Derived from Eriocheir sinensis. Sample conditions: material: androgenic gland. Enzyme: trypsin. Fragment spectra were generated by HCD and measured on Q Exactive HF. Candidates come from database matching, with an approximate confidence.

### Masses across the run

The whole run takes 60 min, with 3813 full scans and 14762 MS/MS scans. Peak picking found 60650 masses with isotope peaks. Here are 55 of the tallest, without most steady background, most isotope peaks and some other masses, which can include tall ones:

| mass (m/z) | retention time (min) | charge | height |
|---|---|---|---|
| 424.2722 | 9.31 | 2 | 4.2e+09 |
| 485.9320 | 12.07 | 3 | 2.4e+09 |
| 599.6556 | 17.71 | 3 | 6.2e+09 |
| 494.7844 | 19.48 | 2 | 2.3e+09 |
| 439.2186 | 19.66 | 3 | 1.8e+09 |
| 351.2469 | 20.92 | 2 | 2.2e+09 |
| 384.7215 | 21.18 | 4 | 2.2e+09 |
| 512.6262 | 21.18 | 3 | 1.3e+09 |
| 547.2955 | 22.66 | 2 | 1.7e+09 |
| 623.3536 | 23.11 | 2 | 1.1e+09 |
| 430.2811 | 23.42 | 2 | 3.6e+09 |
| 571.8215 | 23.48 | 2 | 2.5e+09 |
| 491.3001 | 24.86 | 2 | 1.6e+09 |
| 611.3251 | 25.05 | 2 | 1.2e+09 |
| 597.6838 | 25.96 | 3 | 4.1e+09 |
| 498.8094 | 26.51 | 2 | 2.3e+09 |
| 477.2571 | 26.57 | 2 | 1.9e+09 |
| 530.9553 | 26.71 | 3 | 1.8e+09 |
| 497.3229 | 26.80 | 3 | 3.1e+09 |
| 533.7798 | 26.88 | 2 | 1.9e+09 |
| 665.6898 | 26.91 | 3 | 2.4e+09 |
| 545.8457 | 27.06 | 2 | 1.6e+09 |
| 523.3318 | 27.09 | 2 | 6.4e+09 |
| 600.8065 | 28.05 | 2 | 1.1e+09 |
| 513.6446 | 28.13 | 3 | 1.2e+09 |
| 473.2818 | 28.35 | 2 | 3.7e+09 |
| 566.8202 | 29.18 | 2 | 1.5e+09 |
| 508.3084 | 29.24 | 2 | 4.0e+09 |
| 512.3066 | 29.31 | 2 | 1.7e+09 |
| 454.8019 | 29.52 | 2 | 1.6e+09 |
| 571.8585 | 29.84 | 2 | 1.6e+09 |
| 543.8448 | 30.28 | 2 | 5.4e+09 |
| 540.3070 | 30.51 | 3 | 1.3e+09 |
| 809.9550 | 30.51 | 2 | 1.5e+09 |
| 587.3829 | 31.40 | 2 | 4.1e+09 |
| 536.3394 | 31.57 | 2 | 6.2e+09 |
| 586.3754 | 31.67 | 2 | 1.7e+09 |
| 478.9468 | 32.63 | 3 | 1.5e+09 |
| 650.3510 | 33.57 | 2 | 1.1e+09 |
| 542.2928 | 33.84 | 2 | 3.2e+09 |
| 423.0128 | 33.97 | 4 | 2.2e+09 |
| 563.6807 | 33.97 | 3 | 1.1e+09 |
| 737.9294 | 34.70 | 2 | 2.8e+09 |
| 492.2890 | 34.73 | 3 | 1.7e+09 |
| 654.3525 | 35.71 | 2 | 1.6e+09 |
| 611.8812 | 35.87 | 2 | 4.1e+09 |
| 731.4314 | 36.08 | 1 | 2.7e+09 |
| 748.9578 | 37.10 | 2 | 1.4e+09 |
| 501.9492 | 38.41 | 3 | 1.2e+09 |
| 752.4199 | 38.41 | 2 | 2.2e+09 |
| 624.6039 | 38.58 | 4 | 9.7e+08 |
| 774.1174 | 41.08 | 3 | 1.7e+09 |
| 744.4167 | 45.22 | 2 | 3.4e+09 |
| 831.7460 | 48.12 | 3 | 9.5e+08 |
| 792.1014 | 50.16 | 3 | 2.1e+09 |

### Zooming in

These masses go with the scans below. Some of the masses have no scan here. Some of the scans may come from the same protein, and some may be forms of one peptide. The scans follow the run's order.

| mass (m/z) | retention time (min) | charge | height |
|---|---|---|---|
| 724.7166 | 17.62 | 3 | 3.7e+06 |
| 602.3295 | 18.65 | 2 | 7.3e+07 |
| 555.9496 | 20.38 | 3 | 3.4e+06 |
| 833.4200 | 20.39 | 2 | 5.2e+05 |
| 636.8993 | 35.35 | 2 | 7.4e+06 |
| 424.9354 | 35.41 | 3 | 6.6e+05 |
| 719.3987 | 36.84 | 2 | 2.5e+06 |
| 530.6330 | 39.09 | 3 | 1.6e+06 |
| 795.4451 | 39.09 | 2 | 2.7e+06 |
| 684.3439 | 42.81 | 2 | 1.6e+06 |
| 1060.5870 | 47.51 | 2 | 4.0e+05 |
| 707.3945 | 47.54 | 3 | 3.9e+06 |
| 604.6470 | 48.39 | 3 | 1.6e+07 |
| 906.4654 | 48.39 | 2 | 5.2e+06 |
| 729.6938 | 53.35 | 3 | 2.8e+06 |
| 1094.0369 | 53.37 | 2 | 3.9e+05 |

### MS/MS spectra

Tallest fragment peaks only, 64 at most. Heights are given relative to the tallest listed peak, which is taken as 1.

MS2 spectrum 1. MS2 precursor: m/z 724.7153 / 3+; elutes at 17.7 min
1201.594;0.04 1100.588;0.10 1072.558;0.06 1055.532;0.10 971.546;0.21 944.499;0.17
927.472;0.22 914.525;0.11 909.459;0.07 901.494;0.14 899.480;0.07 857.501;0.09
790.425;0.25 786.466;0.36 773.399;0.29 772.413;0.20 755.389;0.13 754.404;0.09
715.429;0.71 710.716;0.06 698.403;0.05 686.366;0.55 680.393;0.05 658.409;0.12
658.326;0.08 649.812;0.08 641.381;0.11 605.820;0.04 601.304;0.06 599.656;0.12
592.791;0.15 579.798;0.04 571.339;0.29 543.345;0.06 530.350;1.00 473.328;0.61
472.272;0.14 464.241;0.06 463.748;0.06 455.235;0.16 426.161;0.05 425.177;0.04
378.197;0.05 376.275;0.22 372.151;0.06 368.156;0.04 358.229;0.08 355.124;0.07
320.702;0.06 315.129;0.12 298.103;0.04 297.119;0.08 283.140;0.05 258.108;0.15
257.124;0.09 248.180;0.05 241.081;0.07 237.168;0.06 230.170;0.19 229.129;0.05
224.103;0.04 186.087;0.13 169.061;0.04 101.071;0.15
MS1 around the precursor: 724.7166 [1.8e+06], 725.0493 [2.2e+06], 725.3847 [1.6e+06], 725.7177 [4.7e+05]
Suggested sequence: [TMT6plex]-GGMMRPMGPGGPHFGPK[TMT6plex] isolated at M+3, long shot
Source protein: Interleukin enhancer-binding factor 2-like protein (A0A2U8U4E8, Eriocheir sinensis), if the peptide is right
Peak labels:
376.275	y1
473.328	y2
237.168	y2++
530.350	y3
230.170	tag ion

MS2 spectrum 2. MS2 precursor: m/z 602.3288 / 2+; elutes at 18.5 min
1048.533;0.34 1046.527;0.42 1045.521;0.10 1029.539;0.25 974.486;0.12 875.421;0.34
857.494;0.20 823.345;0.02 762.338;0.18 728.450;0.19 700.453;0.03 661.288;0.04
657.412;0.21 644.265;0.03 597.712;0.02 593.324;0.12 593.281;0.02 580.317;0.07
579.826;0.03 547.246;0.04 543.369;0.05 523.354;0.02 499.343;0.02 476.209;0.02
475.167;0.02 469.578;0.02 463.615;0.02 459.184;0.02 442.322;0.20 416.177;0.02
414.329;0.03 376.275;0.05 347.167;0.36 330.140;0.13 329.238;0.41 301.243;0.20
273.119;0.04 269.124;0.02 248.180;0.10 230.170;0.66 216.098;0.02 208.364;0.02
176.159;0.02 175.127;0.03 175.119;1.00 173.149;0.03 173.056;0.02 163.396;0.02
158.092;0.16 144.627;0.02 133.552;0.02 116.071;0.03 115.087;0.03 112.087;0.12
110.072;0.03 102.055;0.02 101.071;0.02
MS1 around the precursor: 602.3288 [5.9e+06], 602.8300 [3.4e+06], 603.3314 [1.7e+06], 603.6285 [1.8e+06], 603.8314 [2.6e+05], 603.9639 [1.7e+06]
Suggested sequence: [TMT6plex]-VITNAEGDR, near certain
Source protein: Heat shock protein 70 (HSP70, A0A158SHM0, Eriocheir sinensis)
Peak labels:
175.119	y1
347.167	y3
476.209	y4
547.246	y5
661.288	y6
762.338	y7
875.421	y8
329.238	b1
442.322	b2
543.369	b3
657.412	b4
728.450	b5
857.494	b6
1029.539	b8
158.092	y1-NH3
273.119	y2-NH3
330.140	y3-NH3
459.184	y4-NH3
644.265	y6-NH3
301.243	a1
414.329	a2
700.453	a5
593.324	precursor-H2O++
173.056	int(GD)
216.098	int(TN)
416.177	int(TNAE)
102.055	imm(E)
112.087	imm(R-NH3)
230.170	tag ion

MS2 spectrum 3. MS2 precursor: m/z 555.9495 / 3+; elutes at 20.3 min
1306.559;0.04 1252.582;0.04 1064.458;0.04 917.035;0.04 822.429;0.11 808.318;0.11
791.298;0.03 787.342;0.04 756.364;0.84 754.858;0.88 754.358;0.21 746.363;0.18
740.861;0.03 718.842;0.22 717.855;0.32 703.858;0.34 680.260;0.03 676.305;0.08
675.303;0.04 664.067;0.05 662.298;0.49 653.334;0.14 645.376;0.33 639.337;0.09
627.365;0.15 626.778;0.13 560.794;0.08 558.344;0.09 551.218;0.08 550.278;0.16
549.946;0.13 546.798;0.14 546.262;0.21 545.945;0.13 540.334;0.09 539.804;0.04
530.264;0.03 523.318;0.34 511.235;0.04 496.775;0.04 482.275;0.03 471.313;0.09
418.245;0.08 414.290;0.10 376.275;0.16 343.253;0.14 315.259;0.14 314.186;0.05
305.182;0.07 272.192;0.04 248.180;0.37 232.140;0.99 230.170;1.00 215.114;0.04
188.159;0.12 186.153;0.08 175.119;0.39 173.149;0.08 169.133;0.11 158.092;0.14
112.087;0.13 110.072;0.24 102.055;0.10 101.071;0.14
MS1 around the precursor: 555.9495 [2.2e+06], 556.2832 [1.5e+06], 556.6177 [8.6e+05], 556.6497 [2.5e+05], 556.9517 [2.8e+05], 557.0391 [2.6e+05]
Suggested sequence: [TMT6plex]-IAGSSPVQEGQEGR plus a sodium ion in place of a proton (+21.982 Da), site not determined, very likely
Source protein: TEP1-F (D7NQT0, Eriocheir sinensis)
Peak labels:
175.119	y1
232.140	y2
546.262	y5
511.235	y9++
626.778	y12++
662.298	y13++
343.253	b1
414.290	b2
471.313	b3
558.344	b4
645.376	b5
158.092	y1-NH3
215.114	y2-NH3
680.260	y6-NH3
808.318	y7-NH3
1306.559	y13-NH3
540.334	b4-H2O
627.365	b5-H2O
315.259	a1
549.946	precursor-H2O+++
550.278	precursor-NH3+++
101.071	imm(Q)
102.055	imm(E)
112.087	imm(R-NH3)
230.170	tag ion

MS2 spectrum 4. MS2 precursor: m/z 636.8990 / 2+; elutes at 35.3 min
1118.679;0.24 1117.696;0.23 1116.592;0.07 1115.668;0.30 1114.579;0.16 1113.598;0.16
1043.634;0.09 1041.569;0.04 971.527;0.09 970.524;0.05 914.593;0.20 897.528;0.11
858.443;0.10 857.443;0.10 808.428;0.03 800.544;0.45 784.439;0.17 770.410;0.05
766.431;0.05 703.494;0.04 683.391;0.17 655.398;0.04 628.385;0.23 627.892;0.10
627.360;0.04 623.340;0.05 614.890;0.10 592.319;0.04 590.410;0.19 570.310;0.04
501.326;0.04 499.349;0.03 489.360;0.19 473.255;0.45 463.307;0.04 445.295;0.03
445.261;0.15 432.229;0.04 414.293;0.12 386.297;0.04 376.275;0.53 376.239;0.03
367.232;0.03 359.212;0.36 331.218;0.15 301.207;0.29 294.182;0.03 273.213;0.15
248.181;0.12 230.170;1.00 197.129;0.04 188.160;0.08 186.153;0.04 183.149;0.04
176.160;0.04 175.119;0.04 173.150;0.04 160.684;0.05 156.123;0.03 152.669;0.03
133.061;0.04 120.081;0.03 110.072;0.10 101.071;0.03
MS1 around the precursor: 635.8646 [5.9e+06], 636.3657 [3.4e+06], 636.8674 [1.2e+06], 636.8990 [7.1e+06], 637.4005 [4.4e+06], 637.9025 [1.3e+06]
Suggested sequence: [TMT6plex]-ENPLTIK[TMT6plex], near certain
Source protein: TEP1-F (D7NQT0, Eriocheir sinensis)
Peak labels:
376.275	y1
489.360	y2
590.410	y3
703.494	y4
800.544	y5
914.593	y6
359.212	b1
473.255	b2
570.310	b3
683.391	b4
784.439	b5
897.528	b6
766.431	b5-H2O
331.218	a1
445.261	a2
655.398	a4
627.892	precursor-H2O++
628.385	precursor-NH3++
230.170	tag ion

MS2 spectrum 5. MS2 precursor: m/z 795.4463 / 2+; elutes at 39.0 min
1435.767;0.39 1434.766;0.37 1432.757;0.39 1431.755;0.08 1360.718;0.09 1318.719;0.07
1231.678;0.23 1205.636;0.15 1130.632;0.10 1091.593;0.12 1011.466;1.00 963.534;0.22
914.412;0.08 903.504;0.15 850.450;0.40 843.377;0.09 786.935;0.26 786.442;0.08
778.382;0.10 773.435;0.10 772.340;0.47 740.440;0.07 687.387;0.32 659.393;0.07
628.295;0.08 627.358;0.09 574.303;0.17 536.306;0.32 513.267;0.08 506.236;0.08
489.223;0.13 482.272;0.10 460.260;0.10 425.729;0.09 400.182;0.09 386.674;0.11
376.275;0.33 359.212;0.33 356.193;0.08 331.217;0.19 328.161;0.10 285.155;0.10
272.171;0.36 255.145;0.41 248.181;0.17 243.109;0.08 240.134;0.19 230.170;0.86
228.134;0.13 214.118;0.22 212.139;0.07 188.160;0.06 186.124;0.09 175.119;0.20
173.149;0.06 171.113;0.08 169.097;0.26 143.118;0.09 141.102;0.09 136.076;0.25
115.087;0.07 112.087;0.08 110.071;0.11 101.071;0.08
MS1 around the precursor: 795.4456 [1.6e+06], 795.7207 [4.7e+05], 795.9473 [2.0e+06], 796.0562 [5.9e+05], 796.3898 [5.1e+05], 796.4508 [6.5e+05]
Suggested sequence: [TMT6plex]-ETNLYIQNIPR, near certain
Source protein: Sex-lethal (Sxl2, V9PN68, Eriocheir sinensis)
Peak labels:
175.119	y1
272.171	y2
627.358	y5
740.440	y6
903.504	y7
1130.632	y9
1231.678	y10
359.212	b1
460.260	b2
574.303	b3
687.387	b4
850.450	b5
963.534	b6
1091.593	b7
1205.636	b8
1318.719	b9
255.145	y2-NH3
482.272	y4-NH3
331.217	a1
659.393	a4
786.442	precursor-H2O++
786.935	precursor-NH3++
356.193	int(IQN)
101.071	imm(Q)
112.087	imm(R-NH3)
136.076	imm(Y)
230.170	tag ion

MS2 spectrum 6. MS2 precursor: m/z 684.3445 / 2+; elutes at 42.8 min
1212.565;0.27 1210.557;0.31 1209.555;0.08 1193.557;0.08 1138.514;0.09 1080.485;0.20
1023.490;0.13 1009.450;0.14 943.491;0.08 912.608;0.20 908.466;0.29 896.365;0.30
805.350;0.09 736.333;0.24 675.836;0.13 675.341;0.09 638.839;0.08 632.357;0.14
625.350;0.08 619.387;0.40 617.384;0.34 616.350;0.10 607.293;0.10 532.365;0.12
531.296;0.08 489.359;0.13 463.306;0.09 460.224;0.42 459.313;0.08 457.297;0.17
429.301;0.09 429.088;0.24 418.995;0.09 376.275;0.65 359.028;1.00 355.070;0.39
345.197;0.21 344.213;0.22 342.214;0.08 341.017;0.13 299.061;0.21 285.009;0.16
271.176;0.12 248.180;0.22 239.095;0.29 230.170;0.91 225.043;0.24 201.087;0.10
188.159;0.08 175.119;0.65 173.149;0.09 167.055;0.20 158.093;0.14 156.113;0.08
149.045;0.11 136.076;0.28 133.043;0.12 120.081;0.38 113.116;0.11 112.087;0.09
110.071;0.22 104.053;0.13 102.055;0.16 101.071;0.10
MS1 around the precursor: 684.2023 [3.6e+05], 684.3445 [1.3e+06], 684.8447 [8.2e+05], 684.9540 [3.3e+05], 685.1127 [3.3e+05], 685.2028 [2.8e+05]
Suggested sequence: [TMT6plex]-N[Deamidated]DFEC[Carbamidomethyl]LALR, near certain
Source protein: Sarcoplasmic calcium-binding protein variant b (SCPb, A0A0B5JGW7, Eriocheir sinensis)
Peak labels:
175.119	y1
632.357	y5
908.466	y7
1023.490	y8
345.197	b1
460.224	b2
607.293	b3
736.333	b4
896.365	b5
1009.450	b6
1080.485	b7
158.093	y1-NH3
271.176	y2-NH3
342.214	y3-NH3
675.341	precursor-H2O++
675.836	precursor-NH3++
102.055	imm(E)
112.087	imm(R-NH3)
120.081	imm(F)
133.043	imm(C(cam))
230.170	tag ion

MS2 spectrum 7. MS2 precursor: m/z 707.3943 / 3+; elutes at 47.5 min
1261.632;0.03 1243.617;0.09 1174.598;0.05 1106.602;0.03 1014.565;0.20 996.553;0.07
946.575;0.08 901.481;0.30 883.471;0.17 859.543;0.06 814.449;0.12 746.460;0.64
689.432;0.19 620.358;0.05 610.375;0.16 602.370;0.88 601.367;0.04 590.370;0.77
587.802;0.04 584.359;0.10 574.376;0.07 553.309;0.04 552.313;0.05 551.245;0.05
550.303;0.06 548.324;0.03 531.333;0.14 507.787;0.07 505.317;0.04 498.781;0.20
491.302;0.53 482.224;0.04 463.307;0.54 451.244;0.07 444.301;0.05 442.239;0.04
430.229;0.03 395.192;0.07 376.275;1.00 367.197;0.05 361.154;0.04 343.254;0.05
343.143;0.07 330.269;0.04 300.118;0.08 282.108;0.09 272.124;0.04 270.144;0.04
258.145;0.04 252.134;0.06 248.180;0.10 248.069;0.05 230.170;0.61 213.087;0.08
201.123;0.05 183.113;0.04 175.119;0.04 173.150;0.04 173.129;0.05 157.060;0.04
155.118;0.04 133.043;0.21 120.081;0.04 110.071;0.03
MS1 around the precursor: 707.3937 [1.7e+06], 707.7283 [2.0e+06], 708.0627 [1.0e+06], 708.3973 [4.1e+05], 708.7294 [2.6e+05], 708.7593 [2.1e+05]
Suggested sequence: [TMT6plex]-LTSAPN[Deamidated]SLC[Carbamidomethyl]SLGVVDK[TMT6plex], near certain
Source protein: TEP1-F (D7NQT0, Eriocheir sinensis)
Peak labels:
376.275	y1
491.302	y2
590.370	y3
689.432	y4
746.460	y5
859.543	y6
946.575	y7
1106.602	y8
343.254	b1
444.301	b2
531.333	b3
602.370	b4
814.449	b6
901.481	b7
1014.565	b8
1174.598	b9
1261.632	b10
584.359	b4-H2O
883.471	b7-H2O
996.553	b8-H2O
1243.617	b10-H2O
574.376	a4
173.129	int(SL-CO)
183.113	int(SL-H2O)
201.123	int(SL)
213.087	int(PN[Deamidated])
248.069	int(C[Carbamidomethyl]S)
258.145	int(SLG)
282.108	int(PN[Deamidated]S-H2O)
300.118	int(PN[Deamidated]S)
343.143	int(SLC[Carbamidomethyl]-H2O)
361.154	int(SLC[Carbamidomethyl])
133.043	imm(C(cam))
230.170	tag ion

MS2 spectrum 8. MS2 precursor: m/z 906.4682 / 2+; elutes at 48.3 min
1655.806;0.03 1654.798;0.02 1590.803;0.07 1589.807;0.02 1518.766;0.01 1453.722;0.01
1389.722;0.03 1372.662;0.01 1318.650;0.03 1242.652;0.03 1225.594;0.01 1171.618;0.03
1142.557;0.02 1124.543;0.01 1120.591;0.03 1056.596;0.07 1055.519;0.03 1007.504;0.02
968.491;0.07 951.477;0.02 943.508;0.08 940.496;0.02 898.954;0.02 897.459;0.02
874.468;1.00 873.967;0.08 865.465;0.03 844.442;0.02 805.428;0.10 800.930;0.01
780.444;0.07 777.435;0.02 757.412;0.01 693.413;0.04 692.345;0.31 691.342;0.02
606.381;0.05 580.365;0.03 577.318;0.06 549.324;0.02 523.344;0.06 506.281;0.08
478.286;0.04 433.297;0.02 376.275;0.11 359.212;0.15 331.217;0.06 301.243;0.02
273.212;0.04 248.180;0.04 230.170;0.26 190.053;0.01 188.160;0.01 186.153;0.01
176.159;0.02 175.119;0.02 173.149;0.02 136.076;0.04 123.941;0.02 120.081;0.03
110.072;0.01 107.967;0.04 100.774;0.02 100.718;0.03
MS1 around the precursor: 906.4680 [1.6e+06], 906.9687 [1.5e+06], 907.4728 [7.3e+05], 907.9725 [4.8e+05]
Suggested sequence: [TMT6plex]-EFADIYSSM[Oxidation]FK[TMT6plex], near certain
Source protein: Elongation factor 2 (EF2, I0CF14, Eriocheir sinensis)
Peak labels:
376.275	y1
523.344	y2
757.412	y4
844.442	y5
1007.504	y6
1120.591	y7
1453.722	y10
359.212	b1
506.281	b2
577.318	b3
692.345	b4
805.428	b5
968.491	b6
1055.519	b7
1142.557	b8
606.381	y3-CH4SO
693.413	y4-CH4SO
780.444	y5-CH4SO
943.508	y6-CH4SO
1056.596	y7-CH4SO
1171.618	y8-CH4SO
1242.652	y9-CH4SO
1389.722	y10-CH4SO
1124.543	b8-H2O
1225.594	b9-CH4SO
1372.662	b10-CH4SO
331.217	a1
478.286	a2
549.324	a3
777.435	a5
940.496	a6
874.468	precursor-CH4SO++
897.459	precursor-H2O++
120.081	imm(F)
136.076	imm(Y)
230.170	tag ion

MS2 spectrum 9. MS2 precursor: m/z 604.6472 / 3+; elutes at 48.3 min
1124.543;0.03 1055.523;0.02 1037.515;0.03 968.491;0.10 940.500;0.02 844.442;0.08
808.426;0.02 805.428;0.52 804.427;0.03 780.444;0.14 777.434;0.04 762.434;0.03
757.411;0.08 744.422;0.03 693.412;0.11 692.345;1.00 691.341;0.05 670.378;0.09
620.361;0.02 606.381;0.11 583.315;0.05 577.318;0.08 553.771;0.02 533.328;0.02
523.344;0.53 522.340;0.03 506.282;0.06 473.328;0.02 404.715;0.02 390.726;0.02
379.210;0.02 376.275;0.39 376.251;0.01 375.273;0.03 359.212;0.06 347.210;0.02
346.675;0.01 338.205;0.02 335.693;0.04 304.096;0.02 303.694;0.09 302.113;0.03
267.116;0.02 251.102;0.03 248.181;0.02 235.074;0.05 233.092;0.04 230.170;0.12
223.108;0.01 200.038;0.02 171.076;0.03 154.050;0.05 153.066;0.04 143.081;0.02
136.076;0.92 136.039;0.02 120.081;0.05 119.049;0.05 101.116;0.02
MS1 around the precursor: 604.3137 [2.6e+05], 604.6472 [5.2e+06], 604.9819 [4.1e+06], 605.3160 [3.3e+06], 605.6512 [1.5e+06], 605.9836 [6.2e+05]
Same neutral mass as scan 8, in a different charge state and at about the same time. Shared peaks include that scan's b4, b5, b6, b7, y1, y2, y4 and y5.
Suggested sequence: [TMT6plex]-EFADIYSSM[Oxidation]FK[TMT6plex], near certain
Source protein: Elongation factor 2 (EF2, I0CF14, Eriocheir sinensis)
Peak labels:
376.275	y1
523.344	y2
670.378	y3
335.693	y3++
757.411	y4
379.210	y4++
844.442	y5
359.212	b1
506.282	b2
577.318	b3
692.345	b4
805.428	b5
968.491	b6
1055.523	b7
606.381	y3-CH4SO
303.694	y3-CH4SO++
693.412	y4-CH4SO
347.210	y4-CH4SO++
780.444	y5-CH4SO
1037.515	b7-H2O
1124.543	b8-H2O
777.434	a5
940.500	a6
583.315	precursor-CH4SO+++
223.108	int(YS-CO)
233.092	int(YS-H2O)
235.074	int(SM[Oxidation])
251.102	int(YS)
120.081	imm(F)
136.076	imm(Y)
230.170	tag ion

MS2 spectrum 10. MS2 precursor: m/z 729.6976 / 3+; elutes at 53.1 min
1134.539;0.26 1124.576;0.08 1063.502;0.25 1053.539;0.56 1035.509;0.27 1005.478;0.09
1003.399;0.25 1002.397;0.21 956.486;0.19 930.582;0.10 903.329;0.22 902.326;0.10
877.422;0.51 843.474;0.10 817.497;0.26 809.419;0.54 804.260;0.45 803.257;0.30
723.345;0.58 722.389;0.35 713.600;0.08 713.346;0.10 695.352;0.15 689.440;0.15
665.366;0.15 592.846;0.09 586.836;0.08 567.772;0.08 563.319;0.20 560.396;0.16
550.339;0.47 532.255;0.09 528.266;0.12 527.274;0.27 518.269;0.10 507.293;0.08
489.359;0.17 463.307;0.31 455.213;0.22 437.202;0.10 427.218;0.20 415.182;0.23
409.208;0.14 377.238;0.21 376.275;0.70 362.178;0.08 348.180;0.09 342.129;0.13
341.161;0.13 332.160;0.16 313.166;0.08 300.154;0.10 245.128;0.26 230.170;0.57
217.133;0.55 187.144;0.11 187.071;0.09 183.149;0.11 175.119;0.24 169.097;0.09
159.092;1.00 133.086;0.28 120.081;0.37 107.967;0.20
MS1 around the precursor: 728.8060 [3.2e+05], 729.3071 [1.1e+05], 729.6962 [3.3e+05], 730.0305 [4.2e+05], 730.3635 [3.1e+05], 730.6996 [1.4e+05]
Suggested sequence: [TMT6plex]-FWC[Carbamidomethyl]PGWAPFSGN[Deamidated]SSK[TMT6plex], near certain
Source protein: Anti-lipopolysaccharide factor 3 (ALF-3, H6TCF4, Eriocheir sinensis)
Peak labels:
376.275	y1
463.307	y2
550.339	y3
665.366	y4
722.389	y5
809.419	y6
956.486	y7
1053.539	y8
527.274	y8++
1124.576	y9
377.238	b1
563.319	b2
723.345	b3
877.422	b5
1063.502	b6
1134.539	b7
518.269	y8-H2O++
695.352	a3
1035.509	a6
169.097	int(AP)
217.133	int(PF-CO)
245.128	int(PF)
332.160	int(PFS)
341.161	int(PGW)
120.081	imm(F)
159.092	imm(W)
230.170	tag ion

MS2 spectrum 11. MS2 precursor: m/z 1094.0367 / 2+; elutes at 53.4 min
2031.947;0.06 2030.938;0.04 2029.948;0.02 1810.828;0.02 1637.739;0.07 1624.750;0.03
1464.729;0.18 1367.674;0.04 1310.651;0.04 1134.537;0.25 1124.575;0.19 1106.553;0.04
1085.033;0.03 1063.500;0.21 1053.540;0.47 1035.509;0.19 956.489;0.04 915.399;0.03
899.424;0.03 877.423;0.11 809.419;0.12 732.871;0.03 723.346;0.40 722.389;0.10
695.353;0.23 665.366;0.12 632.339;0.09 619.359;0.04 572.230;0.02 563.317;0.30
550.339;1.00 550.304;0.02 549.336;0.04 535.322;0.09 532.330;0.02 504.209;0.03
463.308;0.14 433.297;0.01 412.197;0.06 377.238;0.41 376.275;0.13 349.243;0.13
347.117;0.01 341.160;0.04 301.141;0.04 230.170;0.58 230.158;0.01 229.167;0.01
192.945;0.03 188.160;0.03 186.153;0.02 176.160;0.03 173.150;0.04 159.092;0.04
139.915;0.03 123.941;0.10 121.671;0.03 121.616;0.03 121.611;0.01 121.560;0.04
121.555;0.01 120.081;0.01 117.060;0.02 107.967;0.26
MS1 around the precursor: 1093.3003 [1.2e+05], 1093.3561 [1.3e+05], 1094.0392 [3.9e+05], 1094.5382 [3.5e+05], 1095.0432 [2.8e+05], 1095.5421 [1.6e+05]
Same neutral mass as scan 10, at another charge and at about the same time. Recurring here: scan 10's y2, y3, y4, y5, y6, y7, y8 and y9.
Suggested sequence: [TMT6plex]-FWC[Carbamidomethyl]PGWAPFSGN[Deamidated]SSK[TMT6plex], near certain
Source protein: Anti-lipopolysaccharide factor 3 (ALF-3, H6TCF4, Eriocheir sinensis)
Peak labels:
376.275	y1
463.308	y2
550.339	y3
665.366	y4
722.389	y5
809.419	y6
956.489	y7
1053.540	y8
1124.575	y9
1310.651	y10
1367.674	y11
1464.729	y12
732.871	y12++
1624.750	y13
1810.828	y14
377.238	b1
563.317	b2
723.346	b3
877.423	b5
1063.500	b6
1134.537	b7
1637.739	b12
532.330	y3-H2O
349.243	a1
535.322	a2
695.353	a3
1035.509	a6
1085.033	precursor-H2O++
341.160	int(PGW)
347.117	int(WC[Carbamidomethyl])
412.197	int(PGWA)
504.209	int(PFSGN[Deamidated])
120.081	imm(F)
159.092	imm(W)
230.170	tag ion

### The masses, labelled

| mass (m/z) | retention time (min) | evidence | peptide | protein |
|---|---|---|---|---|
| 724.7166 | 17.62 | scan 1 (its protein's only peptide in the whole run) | [TMT6plex]-GGMMRPMGPGGPHFGPK[TMT6plex] isolated at M+3 (only a guess) | Interleukin enhancer-binding factor 2-like protein (A0A2U8U4E8), if the peptide is right (rests on one peptide) |
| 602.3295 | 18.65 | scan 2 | [TMT6plex]-VITNAEGDR | HSP70 |
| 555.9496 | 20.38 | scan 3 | [TMT6plex]-IAGSSPVQEGQEGR with a sodium ion in place of a proton (+21.982 Da) (unlocalised) | TEP1-F (D7NQT0) |
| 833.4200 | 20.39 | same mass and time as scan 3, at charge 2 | [TMT6plex]-IAGSSPVQEGQEGR, carrying a sodium ion in place of a proton (+21.982 Da) at an undetermined site | TEP1-F (D7NQT0) |
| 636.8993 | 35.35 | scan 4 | [TMT6plex]-ENPLTIK[TMT6plex] | TEP1-F (D7NQT0) |
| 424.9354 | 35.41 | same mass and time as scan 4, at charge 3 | [TMT6plex]-ENPLTIK[TMT6plex] | TEP1-F (D7NQT0) |
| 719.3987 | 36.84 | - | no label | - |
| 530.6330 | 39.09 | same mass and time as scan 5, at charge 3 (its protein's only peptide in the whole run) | [TMT6plex]-ETNLYIQNIPR | Sxl2 (rests on one peptide) |
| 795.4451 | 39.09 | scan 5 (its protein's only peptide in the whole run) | [TMT6plex]-ETNLYIQNIPR | Sxl2 (rests on one peptide) |
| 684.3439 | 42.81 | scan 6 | [TMT6plex]-N[Deamidated]DFEC[Carbamidomethyl]LALR | SCPb |
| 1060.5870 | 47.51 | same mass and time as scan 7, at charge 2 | [TMT6plex]-LTSAPN[Deamidated]SLC[Carbamidomethyl]SLGVVDK[TMT6plex] | TEP1-F (D7NQT0) |
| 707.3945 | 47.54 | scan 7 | [TMT6plex]-LTSAPN[Deamidated]SLC[Carbamidomethyl]SLGVVDK[TMT6plex] | TEP1-F (D7NQT0) |
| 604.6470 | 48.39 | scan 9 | [TMT6plex]-EFADIYSSM[Oxidation]FK[TMT6plex] | EF2 |
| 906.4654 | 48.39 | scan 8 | [TMT6plex]-EFADIYSSM[Oxidation]FK[TMT6plex] | EF2 |
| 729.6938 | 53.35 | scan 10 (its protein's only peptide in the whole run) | [TMT6plex]-FWC[Carbamidomethyl]PGWAPFSGN[Deamidated]SSK[TMT6plex] | ALF-3 (rests on one peptide) |
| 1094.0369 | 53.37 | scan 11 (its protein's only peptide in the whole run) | [TMT6plex]-FWC[Carbamidomethyl]PGWAPFSGN[Deamidated]SSK[TMT6plex] | ALF-3 (rests on one peptide) |

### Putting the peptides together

- Scans 3, 4 and 7: 3 peptides of TEP1-F (D7NQT0, Eriocheir sinensis). These scans cover residues 595-610, 731-744 and 1398-1404 of its 1457 residues.